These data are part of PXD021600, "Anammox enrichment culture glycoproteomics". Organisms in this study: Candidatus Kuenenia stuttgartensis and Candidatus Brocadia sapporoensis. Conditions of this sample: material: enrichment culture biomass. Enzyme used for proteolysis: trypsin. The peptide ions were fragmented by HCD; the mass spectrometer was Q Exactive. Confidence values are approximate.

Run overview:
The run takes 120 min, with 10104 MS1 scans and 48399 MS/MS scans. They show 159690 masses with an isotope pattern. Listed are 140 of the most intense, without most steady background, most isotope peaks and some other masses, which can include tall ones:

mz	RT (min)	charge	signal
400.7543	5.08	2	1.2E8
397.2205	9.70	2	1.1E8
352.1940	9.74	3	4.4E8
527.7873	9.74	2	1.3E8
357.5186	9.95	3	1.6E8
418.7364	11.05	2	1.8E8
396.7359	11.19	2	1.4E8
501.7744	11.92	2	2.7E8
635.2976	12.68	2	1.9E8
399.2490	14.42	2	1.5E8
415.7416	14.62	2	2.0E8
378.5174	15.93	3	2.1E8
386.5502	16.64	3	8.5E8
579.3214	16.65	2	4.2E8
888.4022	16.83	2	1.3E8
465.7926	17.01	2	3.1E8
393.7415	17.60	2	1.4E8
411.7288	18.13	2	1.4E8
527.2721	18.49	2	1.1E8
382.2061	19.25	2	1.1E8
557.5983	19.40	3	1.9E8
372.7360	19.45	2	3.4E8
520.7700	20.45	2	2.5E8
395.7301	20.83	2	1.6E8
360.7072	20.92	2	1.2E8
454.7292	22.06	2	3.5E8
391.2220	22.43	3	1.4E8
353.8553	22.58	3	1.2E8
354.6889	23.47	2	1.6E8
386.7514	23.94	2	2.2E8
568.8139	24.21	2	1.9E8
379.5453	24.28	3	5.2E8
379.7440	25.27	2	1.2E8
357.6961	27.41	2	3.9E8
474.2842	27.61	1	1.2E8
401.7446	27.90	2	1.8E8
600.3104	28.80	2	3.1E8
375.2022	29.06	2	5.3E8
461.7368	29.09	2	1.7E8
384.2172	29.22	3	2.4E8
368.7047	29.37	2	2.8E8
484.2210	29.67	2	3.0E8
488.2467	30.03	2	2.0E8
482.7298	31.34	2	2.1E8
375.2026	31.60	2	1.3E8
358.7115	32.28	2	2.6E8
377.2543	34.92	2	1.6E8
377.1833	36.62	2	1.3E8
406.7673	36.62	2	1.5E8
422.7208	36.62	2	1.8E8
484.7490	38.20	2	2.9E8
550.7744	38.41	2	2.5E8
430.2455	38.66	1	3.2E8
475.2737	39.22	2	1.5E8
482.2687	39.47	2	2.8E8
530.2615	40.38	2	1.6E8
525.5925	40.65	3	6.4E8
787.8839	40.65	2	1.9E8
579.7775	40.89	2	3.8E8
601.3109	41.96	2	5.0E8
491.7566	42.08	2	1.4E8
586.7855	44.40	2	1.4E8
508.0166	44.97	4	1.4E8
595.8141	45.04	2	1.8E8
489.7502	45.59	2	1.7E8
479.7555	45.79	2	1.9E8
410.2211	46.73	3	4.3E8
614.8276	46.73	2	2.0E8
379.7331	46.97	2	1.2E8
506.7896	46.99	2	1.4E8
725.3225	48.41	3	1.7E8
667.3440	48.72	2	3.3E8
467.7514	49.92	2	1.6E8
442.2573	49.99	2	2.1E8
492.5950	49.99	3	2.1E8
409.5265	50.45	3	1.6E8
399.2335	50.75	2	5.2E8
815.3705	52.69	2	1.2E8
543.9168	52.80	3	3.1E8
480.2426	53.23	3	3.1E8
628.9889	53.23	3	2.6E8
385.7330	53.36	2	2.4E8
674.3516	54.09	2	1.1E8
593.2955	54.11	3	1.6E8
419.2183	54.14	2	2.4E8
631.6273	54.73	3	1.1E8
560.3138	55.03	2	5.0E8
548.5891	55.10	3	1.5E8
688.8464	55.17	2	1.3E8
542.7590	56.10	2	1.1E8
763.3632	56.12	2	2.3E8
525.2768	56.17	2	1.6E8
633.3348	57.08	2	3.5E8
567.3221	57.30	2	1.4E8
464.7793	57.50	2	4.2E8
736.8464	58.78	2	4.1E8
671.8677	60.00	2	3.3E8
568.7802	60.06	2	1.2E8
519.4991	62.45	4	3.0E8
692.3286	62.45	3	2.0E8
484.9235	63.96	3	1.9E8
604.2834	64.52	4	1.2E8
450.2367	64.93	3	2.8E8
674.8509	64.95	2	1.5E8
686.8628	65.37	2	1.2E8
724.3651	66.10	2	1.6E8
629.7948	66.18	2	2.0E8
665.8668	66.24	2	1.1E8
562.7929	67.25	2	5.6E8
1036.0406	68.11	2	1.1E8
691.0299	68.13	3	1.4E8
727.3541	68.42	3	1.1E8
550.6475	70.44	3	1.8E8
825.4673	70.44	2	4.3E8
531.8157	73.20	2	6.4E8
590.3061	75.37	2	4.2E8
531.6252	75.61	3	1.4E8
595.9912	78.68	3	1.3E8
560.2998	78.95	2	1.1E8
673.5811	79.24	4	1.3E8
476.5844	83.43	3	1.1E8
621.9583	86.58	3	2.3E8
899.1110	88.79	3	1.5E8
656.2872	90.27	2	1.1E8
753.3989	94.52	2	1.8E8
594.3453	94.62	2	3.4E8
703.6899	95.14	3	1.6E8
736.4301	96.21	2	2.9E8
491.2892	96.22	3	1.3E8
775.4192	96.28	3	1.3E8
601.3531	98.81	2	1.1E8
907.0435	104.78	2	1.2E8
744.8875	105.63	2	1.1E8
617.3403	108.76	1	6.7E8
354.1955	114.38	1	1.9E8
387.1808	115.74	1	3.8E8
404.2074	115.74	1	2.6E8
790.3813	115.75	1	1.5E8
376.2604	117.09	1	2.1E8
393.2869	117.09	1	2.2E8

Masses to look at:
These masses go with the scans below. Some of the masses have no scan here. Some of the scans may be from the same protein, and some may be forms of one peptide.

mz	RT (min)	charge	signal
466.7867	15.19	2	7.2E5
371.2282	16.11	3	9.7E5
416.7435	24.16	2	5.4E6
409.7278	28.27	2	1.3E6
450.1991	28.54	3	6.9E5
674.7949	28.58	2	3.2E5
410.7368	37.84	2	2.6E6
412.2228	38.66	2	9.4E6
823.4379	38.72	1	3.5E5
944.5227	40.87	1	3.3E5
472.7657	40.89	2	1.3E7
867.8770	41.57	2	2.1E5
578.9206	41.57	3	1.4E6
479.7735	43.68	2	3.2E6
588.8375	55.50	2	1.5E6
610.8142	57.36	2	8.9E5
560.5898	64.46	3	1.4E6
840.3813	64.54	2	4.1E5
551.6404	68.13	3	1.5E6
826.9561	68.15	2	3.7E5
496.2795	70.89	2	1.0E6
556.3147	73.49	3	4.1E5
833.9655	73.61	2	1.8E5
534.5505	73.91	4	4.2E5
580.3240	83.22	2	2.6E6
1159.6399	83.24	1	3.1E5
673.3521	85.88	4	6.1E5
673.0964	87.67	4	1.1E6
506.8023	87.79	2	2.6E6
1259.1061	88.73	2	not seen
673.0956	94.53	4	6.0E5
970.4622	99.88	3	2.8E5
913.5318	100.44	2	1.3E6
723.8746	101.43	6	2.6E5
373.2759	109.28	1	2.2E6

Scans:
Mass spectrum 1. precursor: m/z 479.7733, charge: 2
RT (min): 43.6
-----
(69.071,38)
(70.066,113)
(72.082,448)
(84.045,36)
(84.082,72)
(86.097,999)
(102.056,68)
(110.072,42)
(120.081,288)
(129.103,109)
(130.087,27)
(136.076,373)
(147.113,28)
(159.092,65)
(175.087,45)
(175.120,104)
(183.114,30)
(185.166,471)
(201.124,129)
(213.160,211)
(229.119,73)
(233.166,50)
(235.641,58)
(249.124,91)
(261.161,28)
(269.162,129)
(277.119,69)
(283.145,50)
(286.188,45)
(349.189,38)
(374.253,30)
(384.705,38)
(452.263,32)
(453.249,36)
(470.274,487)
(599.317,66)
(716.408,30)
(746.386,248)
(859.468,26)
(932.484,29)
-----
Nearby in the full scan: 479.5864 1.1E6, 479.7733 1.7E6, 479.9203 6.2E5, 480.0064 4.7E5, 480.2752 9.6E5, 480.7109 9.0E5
Peak identities: y2 +PR[Methyl] at 286.188 | y4 +PS at 470.274 | y4^2 at 235.641 | y5 +E at 599.317 | y6 +F at 746.386 | y7 +L at 859.468 | b2 +VL at 213.160 | y2-17 at 269.162 | y4-18 at 452.263 | y4-17 at 453.249 | a2 at 185.166 | int. LF-28 at 233.166 | int. FE-28 at 249.124 | int. LF at 261.161 | int. FE at 277.119 | immonium P at 70.066 | immonium V at 72.082 | immonium E-18 at 84.045 | immonium L/I at 86.097 | immonium E at 102.056 | immonium F at 120.081
Top hit: VLFEPSPR[Methyl]
Match confidence: possible
Close rivals: -

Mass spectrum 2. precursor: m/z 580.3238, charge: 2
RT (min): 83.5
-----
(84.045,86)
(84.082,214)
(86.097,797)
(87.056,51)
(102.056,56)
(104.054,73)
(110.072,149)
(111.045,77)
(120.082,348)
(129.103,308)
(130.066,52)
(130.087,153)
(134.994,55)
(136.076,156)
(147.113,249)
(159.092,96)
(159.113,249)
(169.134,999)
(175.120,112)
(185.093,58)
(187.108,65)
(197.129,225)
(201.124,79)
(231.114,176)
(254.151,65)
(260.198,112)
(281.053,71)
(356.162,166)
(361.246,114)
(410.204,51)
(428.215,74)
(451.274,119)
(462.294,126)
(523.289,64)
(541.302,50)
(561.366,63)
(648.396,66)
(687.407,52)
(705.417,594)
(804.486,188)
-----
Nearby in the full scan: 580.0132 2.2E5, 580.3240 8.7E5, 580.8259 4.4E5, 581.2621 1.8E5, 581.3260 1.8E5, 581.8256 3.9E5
Peak identities: y1 +K at 147.113 | y2 +L at 260.198 | y3 +T at 361.246 | y4 +T at 462.294 | y5 +V at 561.366 | y6 +S at 648.396 | y7 +G at 705.417 | y8 +V at 804.486 | y9^2 +P at 451.274 | b3 +[Gln->pyro-Glu]-QFP at 356.162 | y1-18 at 129.103 | y1-17 at 130.087 | y7-18 at 687.407 | a1 at 84.045 | a2 at 231.114 | int. SV-28 at 159.113 | int. PV-28 at 169.134 | int. SV at 187.108 | int. PV at 197.129 | int. VT at 201.124 | int. PVG at 254.151 | int. PVGSVT at 541.302 | immonium K-17 at 84.082 | immonium L/I at 86.097 | immonium F at 120.082
Top hit: [Gln->pyro-Glu]-QFPVGSVTTLK
Match confidence: confident
Close rivals: -

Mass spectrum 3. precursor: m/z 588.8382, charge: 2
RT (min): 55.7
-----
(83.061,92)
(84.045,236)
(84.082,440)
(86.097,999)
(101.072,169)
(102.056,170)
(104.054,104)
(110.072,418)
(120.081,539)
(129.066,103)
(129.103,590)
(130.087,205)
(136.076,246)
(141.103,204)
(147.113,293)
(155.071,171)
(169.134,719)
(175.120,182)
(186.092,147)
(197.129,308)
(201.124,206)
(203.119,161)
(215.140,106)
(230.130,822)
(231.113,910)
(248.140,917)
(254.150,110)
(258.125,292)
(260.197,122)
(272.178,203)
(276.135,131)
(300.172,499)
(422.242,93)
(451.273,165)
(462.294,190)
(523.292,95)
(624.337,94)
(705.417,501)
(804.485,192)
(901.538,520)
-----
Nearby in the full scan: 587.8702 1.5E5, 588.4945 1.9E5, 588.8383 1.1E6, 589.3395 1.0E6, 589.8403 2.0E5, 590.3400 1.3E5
Compared with scan 2, the neutral mass is about 17.03 Da heavier. The peaks in common include scan 2's y1, y2, y4, y7, y8 and y9^2.
Peak identities: y1 +K at 147.113 | y2 +L at 260.197 | y4 +TT at 462.294 | y7 +GSV at 705.417 | y8 +V at 804.485 | y9 +P at 901.538 | y9^2 at 451.273 | b2 +QF at 276.135 | y1-18 at 129.103 | y1-17 at 130.087 | y5-18^2 at 272.178 | b2-18 at 258.125 | a1 at 101.072 | a2 at 248.140 | int. PV-28 at 169.134 | int. PV at 197.129 | int. VT at 201.124 | int. TL at 215.140 | int. PVG at 254.150 | immonium Q-17 at 84.045 | immonium K-17 at 84.082 | immonium L/I at 86.097 | immonium F at 120.081
Top hit: QFPVGSVTTLK
Match confidence: confident
Close rivals: -

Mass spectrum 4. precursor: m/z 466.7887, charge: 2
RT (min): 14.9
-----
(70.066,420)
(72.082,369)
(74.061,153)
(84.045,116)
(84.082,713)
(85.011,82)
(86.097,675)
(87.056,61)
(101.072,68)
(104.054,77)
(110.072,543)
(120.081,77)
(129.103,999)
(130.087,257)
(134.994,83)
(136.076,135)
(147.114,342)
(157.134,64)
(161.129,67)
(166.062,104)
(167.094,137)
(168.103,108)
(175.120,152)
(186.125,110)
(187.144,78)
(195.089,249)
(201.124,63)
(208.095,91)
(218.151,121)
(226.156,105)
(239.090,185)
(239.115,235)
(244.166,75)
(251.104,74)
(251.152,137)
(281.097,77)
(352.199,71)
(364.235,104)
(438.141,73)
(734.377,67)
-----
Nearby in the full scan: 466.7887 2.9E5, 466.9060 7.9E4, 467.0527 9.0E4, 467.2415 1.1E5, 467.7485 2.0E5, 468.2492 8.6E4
Peak identities: y1 +K at 147.114 | y2 +A at 218.151 | b2 +TH at 239.115 | b3 +L at 352.199 | y1-18 at 129.103 | y1-17 at 130.087 | y2-17 at 201.124 | a1 at 74.061 | int. LHL at 364.235 | immonium K-17 at 84.082 | immonium L/I at 86.097 | immonium H at 110.072
Top hit: THLHLLAK
Match confidence: confident
Close rivals: -

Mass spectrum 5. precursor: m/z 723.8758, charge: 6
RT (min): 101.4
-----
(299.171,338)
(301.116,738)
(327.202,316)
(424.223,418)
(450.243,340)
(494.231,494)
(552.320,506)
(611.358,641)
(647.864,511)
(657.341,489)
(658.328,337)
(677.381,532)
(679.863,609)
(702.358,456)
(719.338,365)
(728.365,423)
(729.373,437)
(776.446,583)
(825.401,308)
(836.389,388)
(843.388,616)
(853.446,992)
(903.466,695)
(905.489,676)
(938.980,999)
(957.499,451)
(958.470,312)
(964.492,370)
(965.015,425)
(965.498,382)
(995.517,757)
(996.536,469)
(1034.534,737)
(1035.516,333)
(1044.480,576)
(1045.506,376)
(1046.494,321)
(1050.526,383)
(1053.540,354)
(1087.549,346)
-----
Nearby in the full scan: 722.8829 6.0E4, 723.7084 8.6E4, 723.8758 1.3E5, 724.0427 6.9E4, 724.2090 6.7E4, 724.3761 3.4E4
Peak identities: none
Top hit: no peptide assigned

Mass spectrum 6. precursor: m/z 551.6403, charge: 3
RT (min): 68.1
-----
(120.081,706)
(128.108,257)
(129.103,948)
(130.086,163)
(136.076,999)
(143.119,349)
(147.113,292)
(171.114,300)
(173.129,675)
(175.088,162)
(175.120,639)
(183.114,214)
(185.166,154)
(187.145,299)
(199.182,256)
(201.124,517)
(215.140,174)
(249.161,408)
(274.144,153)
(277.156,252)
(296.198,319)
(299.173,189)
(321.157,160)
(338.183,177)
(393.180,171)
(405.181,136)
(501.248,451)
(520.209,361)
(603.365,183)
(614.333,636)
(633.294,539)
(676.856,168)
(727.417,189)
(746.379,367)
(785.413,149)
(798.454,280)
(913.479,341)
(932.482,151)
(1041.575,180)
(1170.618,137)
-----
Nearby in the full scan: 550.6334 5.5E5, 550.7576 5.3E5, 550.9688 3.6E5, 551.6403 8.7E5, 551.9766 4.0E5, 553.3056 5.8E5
Peak identities: y1 +R at 175.120 | y2 +Y at 338.183 | y3 +Y at 501.248 | y4 +L at 614.333 | y5 +I at 727.417 | y6 +A at 798.454 | y7 +D at 913.479 | y8 +K at 1041.575 | y9 +E at 1170.618 | b2 +IG at 171.114 | y2-17 at 321.157 | y11-17^2 at 676.856 | a2 at 143.119 | int. GIQ at 299.173 | immonium Y at 136.076
Top hit: IGIQAEKDAILYYR
Match confidence: confident
Close rivals: -

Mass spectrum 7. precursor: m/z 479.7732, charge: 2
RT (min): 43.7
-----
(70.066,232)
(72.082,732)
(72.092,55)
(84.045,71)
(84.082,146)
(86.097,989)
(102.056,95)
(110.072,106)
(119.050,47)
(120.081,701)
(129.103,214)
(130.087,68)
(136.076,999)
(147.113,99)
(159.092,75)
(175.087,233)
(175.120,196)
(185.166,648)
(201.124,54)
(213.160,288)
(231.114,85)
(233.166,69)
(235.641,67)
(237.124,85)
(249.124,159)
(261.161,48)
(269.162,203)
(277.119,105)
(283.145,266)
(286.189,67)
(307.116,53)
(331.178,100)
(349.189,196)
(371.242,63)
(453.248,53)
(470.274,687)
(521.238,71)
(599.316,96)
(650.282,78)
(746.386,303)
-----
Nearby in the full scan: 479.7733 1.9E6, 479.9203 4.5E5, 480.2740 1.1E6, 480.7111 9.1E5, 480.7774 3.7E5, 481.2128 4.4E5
Peak identities: y2 +PR[Methyl] at 286.189 | y4 +PS at 470.274 | y4^2 at 235.641 | y5 +E at 599.316 | y6 +F at 746.386 | b2 +VL at 213.160 | y2-17 at 269.162 | y4-17 at 453.248 | a2 at 185.166 | int. LF-28 at 233.166 | int. FE-28 at 249.124 | int. LF at 261.161 | int. FE at 277.119 | immonium P at 70.066 | immonium V at 72.082 | immonium E-18 at 84.045 | immonium L/I at 86.097 | immonium E at 102.056 | immonium F at 120.081
Top hit: VLFEPSPR[Methyl]
Match confidence: possible
Close rivals: -

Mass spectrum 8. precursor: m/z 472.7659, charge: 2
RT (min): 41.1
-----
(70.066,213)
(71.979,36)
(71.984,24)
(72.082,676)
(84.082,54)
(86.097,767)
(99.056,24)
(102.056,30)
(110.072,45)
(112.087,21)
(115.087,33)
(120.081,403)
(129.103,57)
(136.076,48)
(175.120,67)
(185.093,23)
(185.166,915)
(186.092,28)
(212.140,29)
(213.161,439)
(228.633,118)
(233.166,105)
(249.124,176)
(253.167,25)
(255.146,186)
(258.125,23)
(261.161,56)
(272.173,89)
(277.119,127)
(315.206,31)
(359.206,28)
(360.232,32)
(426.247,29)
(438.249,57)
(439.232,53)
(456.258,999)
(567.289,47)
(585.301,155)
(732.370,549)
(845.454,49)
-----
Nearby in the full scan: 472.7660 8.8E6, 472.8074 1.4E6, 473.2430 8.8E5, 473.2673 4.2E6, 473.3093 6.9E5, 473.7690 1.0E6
Peak identities: y1 +R at 175.120 | y2 +P at 272.173 | y3 +S at 359.206 | y4 +P at 456.258 | y4^2 at 228.633 | y5 +E at 585.301 | y6 +F at 732.370 | y7 +L at 845.454 | b2 +VL at 213.161 | b3 +F at 360.232 | y2-17 at 255.146 | y4-18 at 438.249 | y4-17 at 439.232 | y5-18 at 567.289 | a2 at 185.166 | int. PS at 185.093 | int. LF-28 at 233.166 | int. FE-28 at 249.124 | int. LF at 261.161 | int. FE at 277.119 | immonium P at 70.066 | immonium V at 72.082 | immonium L/I at 86.097 | immonium E at 102.056 | immonium R-17 at 112.087 | immonium F at 120.081
Top hit: VLFEPSPR
Match confidence: confident
Close rivals: -

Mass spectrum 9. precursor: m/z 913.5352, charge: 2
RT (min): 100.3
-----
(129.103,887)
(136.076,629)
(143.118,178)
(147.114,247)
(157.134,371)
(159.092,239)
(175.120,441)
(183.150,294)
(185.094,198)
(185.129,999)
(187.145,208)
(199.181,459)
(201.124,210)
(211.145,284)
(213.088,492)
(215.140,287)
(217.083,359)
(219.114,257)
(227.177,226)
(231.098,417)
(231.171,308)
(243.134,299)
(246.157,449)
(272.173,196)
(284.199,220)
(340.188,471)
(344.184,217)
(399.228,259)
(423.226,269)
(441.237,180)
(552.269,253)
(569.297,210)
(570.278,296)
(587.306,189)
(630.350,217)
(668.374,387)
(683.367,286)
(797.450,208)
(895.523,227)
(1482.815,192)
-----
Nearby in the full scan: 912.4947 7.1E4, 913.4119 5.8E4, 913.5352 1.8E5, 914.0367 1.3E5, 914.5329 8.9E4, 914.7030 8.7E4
Peak identities: y2 +IV at 231.171 | b2 +LA at 185.129 | b3 +V at 284.199 | b4 +D at 399.228 | b6 +TS at 587.306 | b14 at 1482.815 | b6-18 at 569.297 | b8-17 at 797.450 | b9-18 at 895.523 | a2 at 157.134 | int. PLE at 340.188 | int. LET at 344.184 | int. PLET at 441.237 | int. PLETE at 570.278 | int. PLETEL at 683.367
Top hit: LAVDTSVKVPLETELIV
Match confidence: probable
Close rivals: -

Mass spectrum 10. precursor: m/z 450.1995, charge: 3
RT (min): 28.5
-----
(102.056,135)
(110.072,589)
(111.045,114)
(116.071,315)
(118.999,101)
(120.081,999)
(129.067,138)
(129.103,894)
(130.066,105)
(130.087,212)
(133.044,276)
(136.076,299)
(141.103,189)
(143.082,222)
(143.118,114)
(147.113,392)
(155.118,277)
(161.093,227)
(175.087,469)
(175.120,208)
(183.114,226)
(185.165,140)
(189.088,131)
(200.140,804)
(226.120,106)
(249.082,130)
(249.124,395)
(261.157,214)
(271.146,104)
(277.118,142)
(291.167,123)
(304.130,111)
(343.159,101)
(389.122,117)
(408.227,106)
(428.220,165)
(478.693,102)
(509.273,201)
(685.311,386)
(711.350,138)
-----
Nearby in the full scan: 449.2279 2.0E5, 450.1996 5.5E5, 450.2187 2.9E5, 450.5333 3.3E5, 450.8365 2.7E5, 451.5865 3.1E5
Peak identities: y1 +K at 147.113 | y3 +GS at 291.167 | y6 +PC[Carbamidomethyl]H at 685.311 | y6^2 at 343.159 | y1-18 at 129.103 | y1-17 at 130.087 | y8-18^2 at 478.693 | a2 at 200.140 | immonium E at 102.056 | immonium H at 110.072 | immonium F at 120.081 | immonium C(cam) at 133.044
Top hit: NIFEC[Carbamidomethyl]PC[Carbamidomethyl]HGSK
Match confidence: probable
Close rivals: -

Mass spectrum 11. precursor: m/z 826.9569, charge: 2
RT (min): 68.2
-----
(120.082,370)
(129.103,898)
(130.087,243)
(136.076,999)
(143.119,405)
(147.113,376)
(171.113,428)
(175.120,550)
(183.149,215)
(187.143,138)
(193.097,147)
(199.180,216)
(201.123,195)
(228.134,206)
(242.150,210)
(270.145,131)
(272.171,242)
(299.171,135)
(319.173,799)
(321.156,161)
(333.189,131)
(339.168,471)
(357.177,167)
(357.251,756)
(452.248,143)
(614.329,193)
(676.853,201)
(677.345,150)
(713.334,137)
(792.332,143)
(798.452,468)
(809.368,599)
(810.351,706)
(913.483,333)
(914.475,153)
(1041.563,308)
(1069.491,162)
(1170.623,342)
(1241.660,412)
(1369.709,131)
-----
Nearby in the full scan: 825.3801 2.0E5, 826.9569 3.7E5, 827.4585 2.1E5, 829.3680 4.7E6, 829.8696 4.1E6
Same neutral mass as scan 6, at another charge and at about the same time. Shared peaks include scan 6's b2, y1, y4, y6, y7, y8 and y9.
Peak identities: y1 +R at 175.120 | y4 +LYY at 614.329 | y6 +AI at 798.452 | y7 +D at 913.483 | y8 +K at 1041.563 | y9 +E at 1170.623 | y10 +A at 1241.660 | y11 +Q at 1369.709 | b2 +IG at 171.113 | y2-17 at 321.156 | y11-17^2 at 676.853 | a2 at 143.119 | int. GIQ at 299.171 | immonium Y at 136.076
Top hit: IGIQAEKDAILYYR
Match confidence: confident
Close rivals: -

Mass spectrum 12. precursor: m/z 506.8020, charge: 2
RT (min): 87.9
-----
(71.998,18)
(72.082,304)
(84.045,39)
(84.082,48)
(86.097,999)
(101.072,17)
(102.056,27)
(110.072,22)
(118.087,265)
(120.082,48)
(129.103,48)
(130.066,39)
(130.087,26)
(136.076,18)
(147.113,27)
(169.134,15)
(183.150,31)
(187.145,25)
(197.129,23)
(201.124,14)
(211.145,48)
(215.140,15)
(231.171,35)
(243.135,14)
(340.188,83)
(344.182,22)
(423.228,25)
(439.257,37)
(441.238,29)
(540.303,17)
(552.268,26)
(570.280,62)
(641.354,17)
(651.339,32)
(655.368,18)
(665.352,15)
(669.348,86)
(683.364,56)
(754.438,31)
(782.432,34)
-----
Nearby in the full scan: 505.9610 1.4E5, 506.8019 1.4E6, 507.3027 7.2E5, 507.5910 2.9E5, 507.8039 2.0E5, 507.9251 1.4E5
Peak identities: y1 +V at 118.087 | y2 +I at 231.171 | b2 +VP at 197.129 | b4 +LE at 439.257 | b5 +T at 540.303 | b6 +E at 669.348 | b7 +L at 782.432 | b6-18 at 651.339 | a2 at 169.134 | a6 at 641.354 | a7 at 754.438 | int. PL-28 at 183.150 | int. PL at 211.145 | int. LE-28 at 215.140 | int. LE at 243.135 | int. PLE at 340.188 | int. LET at 344.182 | int. PLET at 441.238 | int. PLETE at 570.280 | int. PLETEL at 683.364 | immonium V at 72.082 | immonium E-18 at 84.045 | immonium L/I at 86.097 | immonium E at 102.056
Top hit: VPLETELIV
Match confidence: likely
Close rivals: VPIETELIV (unlikely)

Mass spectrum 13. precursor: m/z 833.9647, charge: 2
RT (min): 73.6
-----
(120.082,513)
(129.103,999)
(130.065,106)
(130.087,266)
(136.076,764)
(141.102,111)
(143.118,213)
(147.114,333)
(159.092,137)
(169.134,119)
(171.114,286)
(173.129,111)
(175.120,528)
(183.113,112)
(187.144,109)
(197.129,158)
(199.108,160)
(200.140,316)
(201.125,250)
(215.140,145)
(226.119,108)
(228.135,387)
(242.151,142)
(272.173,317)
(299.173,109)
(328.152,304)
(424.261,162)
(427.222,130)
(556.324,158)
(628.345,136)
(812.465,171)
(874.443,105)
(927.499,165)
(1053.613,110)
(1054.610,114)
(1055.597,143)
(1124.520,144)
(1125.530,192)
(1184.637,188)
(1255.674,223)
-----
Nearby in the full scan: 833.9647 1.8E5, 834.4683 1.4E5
Peak identities: none
Top hit: no peptide assigned

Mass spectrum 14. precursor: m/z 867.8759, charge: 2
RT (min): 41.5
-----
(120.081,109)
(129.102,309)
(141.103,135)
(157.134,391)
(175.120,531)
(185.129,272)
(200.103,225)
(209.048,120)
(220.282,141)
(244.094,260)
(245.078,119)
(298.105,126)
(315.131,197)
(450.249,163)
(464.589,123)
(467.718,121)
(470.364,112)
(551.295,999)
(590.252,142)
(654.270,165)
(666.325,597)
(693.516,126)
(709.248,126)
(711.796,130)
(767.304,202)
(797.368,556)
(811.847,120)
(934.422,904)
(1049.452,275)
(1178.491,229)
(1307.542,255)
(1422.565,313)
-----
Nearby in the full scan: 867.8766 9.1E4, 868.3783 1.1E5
Peak identities: y1 +R at 175.120 | y3 +FQ at 450.249 | y4 +T at 551.295 | y5 +D at 666.325 | y6 +M at 797.368 | y7 +H at 934.422 | y7^2 at 467.718 | y8 +D at 1049.452 | y9 +E at 1178.491 | y10 +E at 1307.542 | y10^2 at 654.270 | y11 +D at 1422.565 | y11^2 at 711.796 | b2 +LA at 185.129 | y12-17^2 at 767.304 | a2 at 157.134 | int. AQ at 200.103 | int. QD at 244.094 | int. DE at 245.078 | int. AQD at 315.131 | immonium F at 120.081
Top hit: LAQDEEDHMDTFQR
Match confidence: confident
Close rivals: -

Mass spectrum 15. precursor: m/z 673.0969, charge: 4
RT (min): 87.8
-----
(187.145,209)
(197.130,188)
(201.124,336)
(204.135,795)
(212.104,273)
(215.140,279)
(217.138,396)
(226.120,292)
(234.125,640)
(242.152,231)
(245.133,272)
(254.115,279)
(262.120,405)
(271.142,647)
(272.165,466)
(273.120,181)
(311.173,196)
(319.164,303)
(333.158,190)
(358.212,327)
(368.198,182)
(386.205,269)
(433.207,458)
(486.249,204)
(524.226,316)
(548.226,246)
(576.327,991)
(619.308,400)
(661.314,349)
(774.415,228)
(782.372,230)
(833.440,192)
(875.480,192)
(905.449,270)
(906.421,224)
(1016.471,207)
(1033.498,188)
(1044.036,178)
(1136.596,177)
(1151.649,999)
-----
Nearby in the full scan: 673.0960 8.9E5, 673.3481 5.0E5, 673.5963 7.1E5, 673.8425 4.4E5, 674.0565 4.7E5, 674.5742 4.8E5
Peak identities: y2 +GK at 204.135 | y3 +N[Deamidated] at 319.164 | y4 +N at 433.207 | y5 +D at 548.226 | y6 +L at 661.314 | y7 +I at 774.415 | y8 +M at 905.449 | y9 +Q at 1033.498 | y19^2 at 1044.036 | b3 +NGV at 271.142 | y9-17 at 1016.471 | b3-17 at 254.115 | int. AGP at 226.120 | int. NFA at 333.158
Top hit: NGVNFAGPAPRPLDHLQMILDNN[Deamidated]GK
Match confidence: probable
Close rivals: -

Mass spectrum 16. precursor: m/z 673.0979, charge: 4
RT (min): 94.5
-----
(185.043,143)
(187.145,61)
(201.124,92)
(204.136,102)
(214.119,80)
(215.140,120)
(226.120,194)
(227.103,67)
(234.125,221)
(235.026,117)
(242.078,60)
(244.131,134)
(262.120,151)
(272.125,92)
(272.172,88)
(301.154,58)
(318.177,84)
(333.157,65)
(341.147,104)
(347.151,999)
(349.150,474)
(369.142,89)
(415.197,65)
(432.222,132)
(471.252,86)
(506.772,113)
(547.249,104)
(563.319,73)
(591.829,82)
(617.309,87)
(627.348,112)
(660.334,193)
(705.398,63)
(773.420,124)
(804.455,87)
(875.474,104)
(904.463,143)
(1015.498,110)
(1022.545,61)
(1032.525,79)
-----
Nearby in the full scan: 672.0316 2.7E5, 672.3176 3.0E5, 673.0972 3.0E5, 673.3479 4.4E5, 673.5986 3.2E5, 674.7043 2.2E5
Peak identities: y2 +GK at 204.136 | y3 +N at 318.177 | y4 +N at 432.222 | y5 +D at 547.249 | y6 +L at 660.334 | y7 +I at 773.420 | y8 +M at 904.463 | y9 +Q at 1032.525 | b3 +N[Deamidated]GV at 272.125 | y3-17 at 301.154 | y4-17 at 415.197 | b4-17 at 369.142 | a3 at 244.131 | int. AGP at 226.120 | int. NFA at 333.157
Top hit: N[Deamidated]GVNFAGPAPRPLDHLQMILDNNGK
Match confidence: likely
Close rivals: -

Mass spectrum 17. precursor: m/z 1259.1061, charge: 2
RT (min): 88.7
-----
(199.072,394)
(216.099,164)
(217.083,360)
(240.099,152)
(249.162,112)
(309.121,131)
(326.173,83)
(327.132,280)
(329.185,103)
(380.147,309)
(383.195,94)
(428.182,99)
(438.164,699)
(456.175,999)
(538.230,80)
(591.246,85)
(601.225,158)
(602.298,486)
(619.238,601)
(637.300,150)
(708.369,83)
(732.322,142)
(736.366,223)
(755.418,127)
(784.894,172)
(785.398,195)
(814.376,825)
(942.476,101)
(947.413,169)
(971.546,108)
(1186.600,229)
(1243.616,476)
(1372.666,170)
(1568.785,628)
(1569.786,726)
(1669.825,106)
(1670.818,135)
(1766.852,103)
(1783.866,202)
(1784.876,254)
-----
Peak identities: none
Top hit: none found

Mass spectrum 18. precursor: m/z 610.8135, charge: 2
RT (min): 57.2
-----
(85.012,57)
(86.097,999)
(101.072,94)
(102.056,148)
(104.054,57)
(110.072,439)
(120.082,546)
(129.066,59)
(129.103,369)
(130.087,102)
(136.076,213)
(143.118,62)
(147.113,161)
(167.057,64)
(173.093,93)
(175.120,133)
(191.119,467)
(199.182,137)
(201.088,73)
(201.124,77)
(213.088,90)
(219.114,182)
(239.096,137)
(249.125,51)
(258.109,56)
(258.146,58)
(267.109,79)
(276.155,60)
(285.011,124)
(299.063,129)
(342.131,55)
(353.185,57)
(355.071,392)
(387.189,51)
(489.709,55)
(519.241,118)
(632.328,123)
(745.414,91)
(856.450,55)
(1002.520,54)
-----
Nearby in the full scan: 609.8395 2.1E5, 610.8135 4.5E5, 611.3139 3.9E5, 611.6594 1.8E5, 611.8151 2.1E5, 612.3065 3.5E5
Peak identities: y1 +K at 147.113 | y2 +E at 276.155 | y4 +NE at 519.241 | y5 +L at 632.328 | y6 +L at 745.414 | y8 +EQ at 1002.520 | b2 +AF at 219.114 | y1-18 at 129.103 | y1-17 at 130.087 | y2-18 at 258.146 | y3-18 at 387.189 | y7-17 at 856.450 | a2 at 191.119 | int. EQ at 258.109 | immonium L/I at 86.097 | immonium Q at 101.072 | immonium E at 102.056 | immonium F at 120.082
Top hit: AFEQLLNEEK
Match confidence: confident
Close rivals: -

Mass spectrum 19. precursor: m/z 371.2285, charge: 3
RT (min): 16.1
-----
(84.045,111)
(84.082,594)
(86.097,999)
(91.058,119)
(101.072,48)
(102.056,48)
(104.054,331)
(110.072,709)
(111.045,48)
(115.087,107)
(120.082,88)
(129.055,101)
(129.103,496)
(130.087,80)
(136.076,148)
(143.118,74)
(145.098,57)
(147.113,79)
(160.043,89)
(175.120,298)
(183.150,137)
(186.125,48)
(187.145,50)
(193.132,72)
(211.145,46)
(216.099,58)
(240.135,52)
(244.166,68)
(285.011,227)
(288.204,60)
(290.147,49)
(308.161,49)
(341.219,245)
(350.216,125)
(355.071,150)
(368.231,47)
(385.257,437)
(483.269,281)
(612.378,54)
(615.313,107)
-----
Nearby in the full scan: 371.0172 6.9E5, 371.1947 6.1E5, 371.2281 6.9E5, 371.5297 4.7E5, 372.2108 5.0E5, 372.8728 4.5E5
Peak identities: none
Top hit: unidentified

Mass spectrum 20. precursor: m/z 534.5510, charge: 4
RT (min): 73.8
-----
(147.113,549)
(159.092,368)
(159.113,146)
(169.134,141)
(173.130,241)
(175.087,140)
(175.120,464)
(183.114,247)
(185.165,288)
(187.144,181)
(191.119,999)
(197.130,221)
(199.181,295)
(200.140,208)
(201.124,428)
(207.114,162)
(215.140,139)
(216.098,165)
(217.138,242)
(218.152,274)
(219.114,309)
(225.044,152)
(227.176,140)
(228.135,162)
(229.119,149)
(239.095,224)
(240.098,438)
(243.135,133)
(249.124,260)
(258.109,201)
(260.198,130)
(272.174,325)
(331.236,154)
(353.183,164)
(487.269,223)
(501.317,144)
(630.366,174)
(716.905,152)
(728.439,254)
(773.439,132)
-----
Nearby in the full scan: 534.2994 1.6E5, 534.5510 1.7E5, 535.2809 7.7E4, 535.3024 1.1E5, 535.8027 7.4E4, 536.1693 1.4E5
Peak identities: y1 +K at 147.113 | y2 +A at 218.152 | y3 +L at 331.236 | y12^2 at 716.905 | y13^2 +L at 773.439 | b2 +AF at 219.114 | y2-18 at 200.140 | y2-17 at 201.124 | a2 at 191.119
Top hit: AFEQLLNEEKTHLHLLAK with an M+1 precursor
Match confidence: probable
Close rivals: -

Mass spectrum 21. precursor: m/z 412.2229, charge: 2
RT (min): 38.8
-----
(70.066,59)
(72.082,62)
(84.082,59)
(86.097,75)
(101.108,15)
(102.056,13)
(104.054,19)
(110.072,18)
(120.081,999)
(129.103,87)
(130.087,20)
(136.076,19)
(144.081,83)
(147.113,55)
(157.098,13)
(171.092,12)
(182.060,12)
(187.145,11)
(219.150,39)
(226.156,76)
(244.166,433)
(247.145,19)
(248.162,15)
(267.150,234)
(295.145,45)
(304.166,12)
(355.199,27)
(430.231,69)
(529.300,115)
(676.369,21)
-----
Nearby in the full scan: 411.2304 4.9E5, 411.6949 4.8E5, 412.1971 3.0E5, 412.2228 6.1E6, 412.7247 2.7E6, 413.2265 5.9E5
Peak identities: y1 +K at 147.113 | y2 +P at 244.166 | y4 +GE at 430.231 | y5 +V at 529.300 | y6 +F at 676.369 | b2 +FF at 295.145 | y1-18 at 129.103 | y1-17 at 130.087 | y2-18 at 226.156 | y3-18 at 355.199 | a2 at 267.150 | int. VG at 157.098 | int. FV-28 at 219.150 | int. FV at 247.145 | int. FVG at 304.166 | immonium P at 70.066 | immonium V at 72.082 | immonium K-17 at 84.082 | immonium K at 101.108 | immonium E at 102.056 | immonium F at 120.081
Top hit: FFVGEPK
Match confidence: confident
Close rivals: -

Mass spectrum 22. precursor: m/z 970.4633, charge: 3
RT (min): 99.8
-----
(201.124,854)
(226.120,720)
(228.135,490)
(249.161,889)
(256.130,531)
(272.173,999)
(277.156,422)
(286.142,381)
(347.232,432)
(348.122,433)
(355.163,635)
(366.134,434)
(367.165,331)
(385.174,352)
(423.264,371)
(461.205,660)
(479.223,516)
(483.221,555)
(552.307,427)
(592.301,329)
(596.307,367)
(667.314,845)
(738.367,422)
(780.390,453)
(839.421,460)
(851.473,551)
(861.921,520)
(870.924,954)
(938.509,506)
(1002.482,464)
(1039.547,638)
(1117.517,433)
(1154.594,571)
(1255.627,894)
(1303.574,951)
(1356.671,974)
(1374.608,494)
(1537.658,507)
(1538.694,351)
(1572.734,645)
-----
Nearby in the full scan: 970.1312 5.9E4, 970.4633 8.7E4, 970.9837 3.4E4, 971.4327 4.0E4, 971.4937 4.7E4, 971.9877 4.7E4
Peak identities: y3 +YLK at 423.264 | y4 +E at 552.307 | y6 +AD at 738.367 | y7 +T at 839.421 | y8 +Y at 1002.482 | y9 +D at 1117.517 | y11 +GE at 1303.574 | y12 +A at 1374.608 | y13 +Y at 1537.658 | b2 +IY at 277.156 | b4 +DS at 479.223 | b5 +L at 592.301 | b4-18 at 461.205 | a2 at 249.161 | int. YDS-18 at 348.122 | int. PQE at 355.163 | int. YDS at 366.134 | int. PQEQ at 483.221 | int. PQEQI at 596.307
Top hit: IYDSLPSPQEQIYAGEDYTADEYLK with an M+1 precursor
Match confidence: confident
Close rivals: -

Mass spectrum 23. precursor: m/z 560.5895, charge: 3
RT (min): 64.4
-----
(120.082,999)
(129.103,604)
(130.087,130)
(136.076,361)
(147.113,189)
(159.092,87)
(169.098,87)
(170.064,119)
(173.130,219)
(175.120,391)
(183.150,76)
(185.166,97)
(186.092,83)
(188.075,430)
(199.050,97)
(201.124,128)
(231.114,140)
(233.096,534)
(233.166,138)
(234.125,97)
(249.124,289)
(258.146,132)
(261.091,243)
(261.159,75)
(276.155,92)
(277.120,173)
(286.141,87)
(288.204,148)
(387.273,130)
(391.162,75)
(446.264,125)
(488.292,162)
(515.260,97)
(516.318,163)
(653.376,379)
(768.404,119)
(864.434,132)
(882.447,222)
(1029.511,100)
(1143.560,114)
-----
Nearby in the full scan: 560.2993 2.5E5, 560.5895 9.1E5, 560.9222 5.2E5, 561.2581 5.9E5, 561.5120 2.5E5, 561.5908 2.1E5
Peak identities: y1 +R at 175.120 | y2 +L at 288.204 | y3 +V at 387.273 | y4 +E at 516.318 | y5 +H at 653.376 | y6 +D at 768.404 | y7 +N at 882.447 | y8 +F at 1029.511 | y8^2 at 515.260 | y9 +N at 1143.560 | b2 +ME at 261.091 | y7-18 at 864.434 | a2 at 233.096 | int. EF-28 at 249.124 | int. EF at 277.120 | int. FEN at 391.162 | immonium F at 120.082
Top hit: MEFENFNDHEVLR
Match confidence: confident
Close rivals: -

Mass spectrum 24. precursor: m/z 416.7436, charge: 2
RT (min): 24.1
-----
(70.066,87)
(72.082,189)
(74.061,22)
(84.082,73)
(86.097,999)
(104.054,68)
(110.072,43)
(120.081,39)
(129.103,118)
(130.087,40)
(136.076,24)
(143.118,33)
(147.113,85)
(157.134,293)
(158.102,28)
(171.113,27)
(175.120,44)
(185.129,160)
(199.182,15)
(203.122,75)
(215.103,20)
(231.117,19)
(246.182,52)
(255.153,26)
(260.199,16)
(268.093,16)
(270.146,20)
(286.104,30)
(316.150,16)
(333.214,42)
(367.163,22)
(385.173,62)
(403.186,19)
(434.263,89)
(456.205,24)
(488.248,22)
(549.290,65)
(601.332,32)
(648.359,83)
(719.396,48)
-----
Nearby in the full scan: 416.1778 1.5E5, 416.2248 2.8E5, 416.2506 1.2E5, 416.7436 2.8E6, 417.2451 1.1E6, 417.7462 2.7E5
Peak identities: y1 +K at 147.113 | y2 +V at 246.182 | y3 +S at 333.214 | y4 +T at 434.263 | y5 +D at 549.290 | y6 +V at 648.359 | y7 +A at 719.396 | b2 +LA at 185.129 | y1-18 at 129.103 | y1-17 at 130.087 | a2 at 157.134 | int. AV-28 at 143.118 | int. AV at 171.113 | int. VD at 215.103 | int. VDT at 316.150 | int. VDTS at 403.186 | immonium V at 72.082 | immonium T at 74.061 | immonium K-17 at 84.082 | immonium L/I at 86.097
Top hit: LAVDTSVK
Match confidence: confident
Close rivals: -

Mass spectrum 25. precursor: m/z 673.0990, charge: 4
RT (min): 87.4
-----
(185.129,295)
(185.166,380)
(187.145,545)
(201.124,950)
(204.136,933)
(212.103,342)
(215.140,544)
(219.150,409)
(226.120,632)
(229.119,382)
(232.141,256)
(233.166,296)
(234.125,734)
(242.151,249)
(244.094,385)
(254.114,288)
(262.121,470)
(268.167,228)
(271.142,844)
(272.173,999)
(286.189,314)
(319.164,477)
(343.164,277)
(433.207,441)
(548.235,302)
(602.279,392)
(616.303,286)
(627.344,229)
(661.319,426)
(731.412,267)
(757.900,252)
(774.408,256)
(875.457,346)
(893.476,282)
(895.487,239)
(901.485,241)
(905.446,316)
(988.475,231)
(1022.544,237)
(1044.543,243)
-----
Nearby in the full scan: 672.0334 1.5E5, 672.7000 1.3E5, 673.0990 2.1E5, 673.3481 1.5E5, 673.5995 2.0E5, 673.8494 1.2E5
Same precursor as scan 15 and at about the same time. Shared peaks include scan 15's b3, y2, y3, y4, y5, y6, y7 and y8.
Peak identities: y2 +GK at 204.136 | y3 +N[Deamidated] at 319.164 | y4 +N at 433.207 | y5 +D at 548.235 | y6 +L at 661.319 | y7 +I at 774.408 | y8 +M at 905.446 | b3 +NGV at 271.142 | b3-17 at 254.114 | int. AGP at 226.120 | int. LDN at 343.164
Top hit: NGVNFAGPAPRPLDHLQMILDNN[Deamidated]GK
Match confidence: probable
Close rivals: -

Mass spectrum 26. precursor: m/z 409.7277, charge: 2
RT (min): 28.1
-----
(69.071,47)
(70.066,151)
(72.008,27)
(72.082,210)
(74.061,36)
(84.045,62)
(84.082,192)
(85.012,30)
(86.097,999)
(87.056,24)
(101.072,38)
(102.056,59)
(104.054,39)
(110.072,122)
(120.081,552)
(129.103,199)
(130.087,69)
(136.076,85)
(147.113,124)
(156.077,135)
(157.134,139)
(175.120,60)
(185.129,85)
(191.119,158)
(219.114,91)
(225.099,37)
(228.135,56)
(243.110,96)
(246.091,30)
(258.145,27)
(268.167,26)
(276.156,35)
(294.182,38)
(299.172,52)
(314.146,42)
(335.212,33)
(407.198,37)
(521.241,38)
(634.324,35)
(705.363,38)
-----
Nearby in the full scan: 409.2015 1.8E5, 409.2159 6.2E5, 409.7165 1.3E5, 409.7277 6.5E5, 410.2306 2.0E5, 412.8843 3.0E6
Peak identities: y1 +K at 147.113 | y2 +E at 276.156 | y3 +M at 407.198 | y4 +N at 521.241 | y5 +I at 634.324 | y6 +A at 705.363 | b2 +IA at 185.129 | y1-18 at 129.103 | y1-17 at 130.087 | y2-18 at 258.145 | a2 at 157.134 | int. AIN at 299.172 | immonium E-18 at 84.045 | immonium K-17 at 84.082 | immonium L/I at 86.097 | immonium N at 87.056 | immonium E at 102.056 | immonium M at 104.054
Top hit: IAINMEK
Match confidence: confident
Close rivals: -

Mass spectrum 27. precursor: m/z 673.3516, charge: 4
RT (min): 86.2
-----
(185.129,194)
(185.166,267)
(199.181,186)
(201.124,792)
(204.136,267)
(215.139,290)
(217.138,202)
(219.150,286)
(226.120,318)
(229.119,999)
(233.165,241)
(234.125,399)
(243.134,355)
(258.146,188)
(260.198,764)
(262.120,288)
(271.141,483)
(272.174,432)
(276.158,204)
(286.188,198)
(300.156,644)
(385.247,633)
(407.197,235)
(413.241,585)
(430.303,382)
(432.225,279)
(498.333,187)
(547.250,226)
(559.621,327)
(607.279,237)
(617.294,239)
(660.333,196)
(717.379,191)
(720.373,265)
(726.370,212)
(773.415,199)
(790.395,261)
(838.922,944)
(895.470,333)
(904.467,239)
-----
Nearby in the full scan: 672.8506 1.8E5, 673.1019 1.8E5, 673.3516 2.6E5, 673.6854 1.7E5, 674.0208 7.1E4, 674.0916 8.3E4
Peak identities: y2 +GK at 204.136 | y4 +NN at 432.225 | y5 +D at 547.250 | y6 +L at 660.333 | y7 +I at 773.415 | y8 +M at 904.467 | b3 +NGV at 271.141
Top hit: NGVNFAGPAPRPLDHLQMILDNNGK with an M+2 precursor
Match confidence: probable
Close rivals: -

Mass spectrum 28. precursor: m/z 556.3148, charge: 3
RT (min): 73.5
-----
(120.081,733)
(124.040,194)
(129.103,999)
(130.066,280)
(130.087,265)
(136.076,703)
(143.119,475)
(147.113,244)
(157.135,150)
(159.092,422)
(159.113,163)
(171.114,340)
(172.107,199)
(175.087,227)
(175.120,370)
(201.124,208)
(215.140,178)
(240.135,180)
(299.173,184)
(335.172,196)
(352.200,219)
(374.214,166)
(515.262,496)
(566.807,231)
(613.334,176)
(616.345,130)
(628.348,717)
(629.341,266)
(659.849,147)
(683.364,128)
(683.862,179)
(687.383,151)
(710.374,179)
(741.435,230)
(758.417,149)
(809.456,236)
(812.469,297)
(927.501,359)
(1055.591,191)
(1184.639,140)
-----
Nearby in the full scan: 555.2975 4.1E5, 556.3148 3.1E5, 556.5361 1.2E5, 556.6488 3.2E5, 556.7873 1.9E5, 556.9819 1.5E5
Against scan 11, the neutral mass is about 14.02 Da heavier. Recurring here: that scan's b2. Moved by the same mass: scan 11's y4 to 628.348, y6 to 812.469, y7 to 927.501, y8 to 1055.591, y9 to 1184.639.
Peak identities: y2 +YR[Methyl] at 352.200 | y3 +Y at 515.262 | y4 +L at 628.348 | y5 +I at 741.435 | y6 +A at 812.469 | y7 +D at 927.501 | y8 +K at 1055.591 | y9 +E at 1184.639 | b2 +IG at 171.114 | y1-17 at 172.107 | y2-17 at 335.172 | y11-18^2 at 683.364 | y11-17^2 at 683.862 | a2 at 143.119 | int. GIQ at 299.173 | immonium Y at 136.076
Top hit: IGIQAEKDAILYYR[Methyl]
Match confidence: possible
Close rivals: -

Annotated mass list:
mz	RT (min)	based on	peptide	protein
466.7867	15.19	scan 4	THLHLLAK	Rubrerythrin diiron-binding domain-containing protein (Q1PVP7)
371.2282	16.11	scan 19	unknown	-
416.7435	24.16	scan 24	LAVDTSVK	qcrB
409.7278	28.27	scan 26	IAINMEK	Rubrerythrin diiron-binding domain-containing protein (Q1PVP7)
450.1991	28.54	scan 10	NIFEC[Carbamidomethyl]PC[Carbamidomethyl]HGSK	qcrB
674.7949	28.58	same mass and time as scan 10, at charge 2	NIFEC[Carbamidomethyl]PC[Carbamidomethyl]HGSK	qcrB
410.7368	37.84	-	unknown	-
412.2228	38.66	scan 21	FFVGEPK	qcrB
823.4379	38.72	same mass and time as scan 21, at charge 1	FFVGEPK	qcrB
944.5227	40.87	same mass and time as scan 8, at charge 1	VLFEPSPR	qcrB
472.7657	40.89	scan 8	VLFEPSPR	qcrB
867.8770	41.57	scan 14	LAQDEEDHMDTFQR	Rubrerythrin diiron-binding domain-containing protein (Q1PVP7)
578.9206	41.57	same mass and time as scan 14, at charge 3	LAQDEEDHMDTFQR	Rubrerythrin diiron-binding domain-containing protein (Q1PVP7)
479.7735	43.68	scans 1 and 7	VLFEPSPR[Methyl] (uncertain)	qcrB, if the peptide is right
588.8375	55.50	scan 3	QFPVGSVTTLK	qcrB
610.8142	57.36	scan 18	AFEQLLNEEK	Rubrerythrin diiron-binding domain-containing protein (Q1PVP7)
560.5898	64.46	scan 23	MEFENFNDHEVLR	Rubrerythrin diiron-binding domain-containing protein (Q1PVP7)
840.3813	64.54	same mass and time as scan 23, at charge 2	MEFENFNDHEVLR	Rubrerythrin diiron-binding domain-containing protein (Q1PVP7)
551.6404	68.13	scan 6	IGIQAEKDAILYYR	Rubrerythrin diiron-binding domain-containing protein (Q1PVP7)
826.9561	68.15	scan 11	IGIQAEKDAILYYR	Rubrerythrin diiron-binding domain-containing protein (Q1PVP7)
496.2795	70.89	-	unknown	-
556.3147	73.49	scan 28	IGIQAEKDAILYYR[Methyl] (uncertain)	Rubrerythrin diiron-binding domain-containing protein (Q1PVP7), if the peptide is right
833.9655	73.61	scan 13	unknown	-
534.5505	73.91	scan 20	AFEQLLNEEKTHLHLLAK with an M+1 precursor	Rubrerythrin diiron-binding domain-containing protein (Q1PVP7)
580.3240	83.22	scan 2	[Gln->pyro-Glu]-QFPVGSVTTLK	qcrB
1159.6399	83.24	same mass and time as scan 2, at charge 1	[Gln->pyro-Glu]-QFPVGSVTTLK	qcrB
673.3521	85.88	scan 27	NGVNFAGPAPRPLDHLQMILDNNGK with an M+2 precursor	qcrB
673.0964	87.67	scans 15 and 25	NGVNFAGPAPRPLDHLQMILDNN[Deamidated]GK	qcrB
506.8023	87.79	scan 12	VPLETELIV (I or L uncertain)	qcrB
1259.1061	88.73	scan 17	unknown	-
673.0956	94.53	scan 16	N[Deamidated]GVNFAGPAPRPLDHLQMILDNNGK (uncertain)	qcrB, if the peptide is right
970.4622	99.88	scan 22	IYDSLPSPQEQIYAGEDYTADEYLK with an M+1 precursor	Rubrerythrin diiron-binding domain-containing protein (Q1PVP7)
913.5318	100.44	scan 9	LAVDTSVKVPLETELIV	qcrB
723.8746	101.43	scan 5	unknown	-
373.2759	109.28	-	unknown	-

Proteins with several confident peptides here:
- Scans 2, 3, 8, 9, 10, 12, 15, 21, 24, 25 and 27: 8 peptides of Similar to the Rieske Protein II of bc1 complex (qcrB, Q1Q5P2, Kuenenia stuttgartiensis). These scans cover residues 59-84, 118-128 and 132-173 of its 173 residues. Scans 1, 7 and 16 may belong here too.
- Scans 4, 6, 11, 14, 18, 20, 22, 23 and 26: 8 peptides of Rubrerythrin diiron-binding domain-containing protein (KsCSTR_48460, Q1PVP7, Kuenenia stuttgartiensis). These scans cover residues 1-20, 45-83, 113-126 and 140-157 of its 167 residues. Scan 28 may belong here too.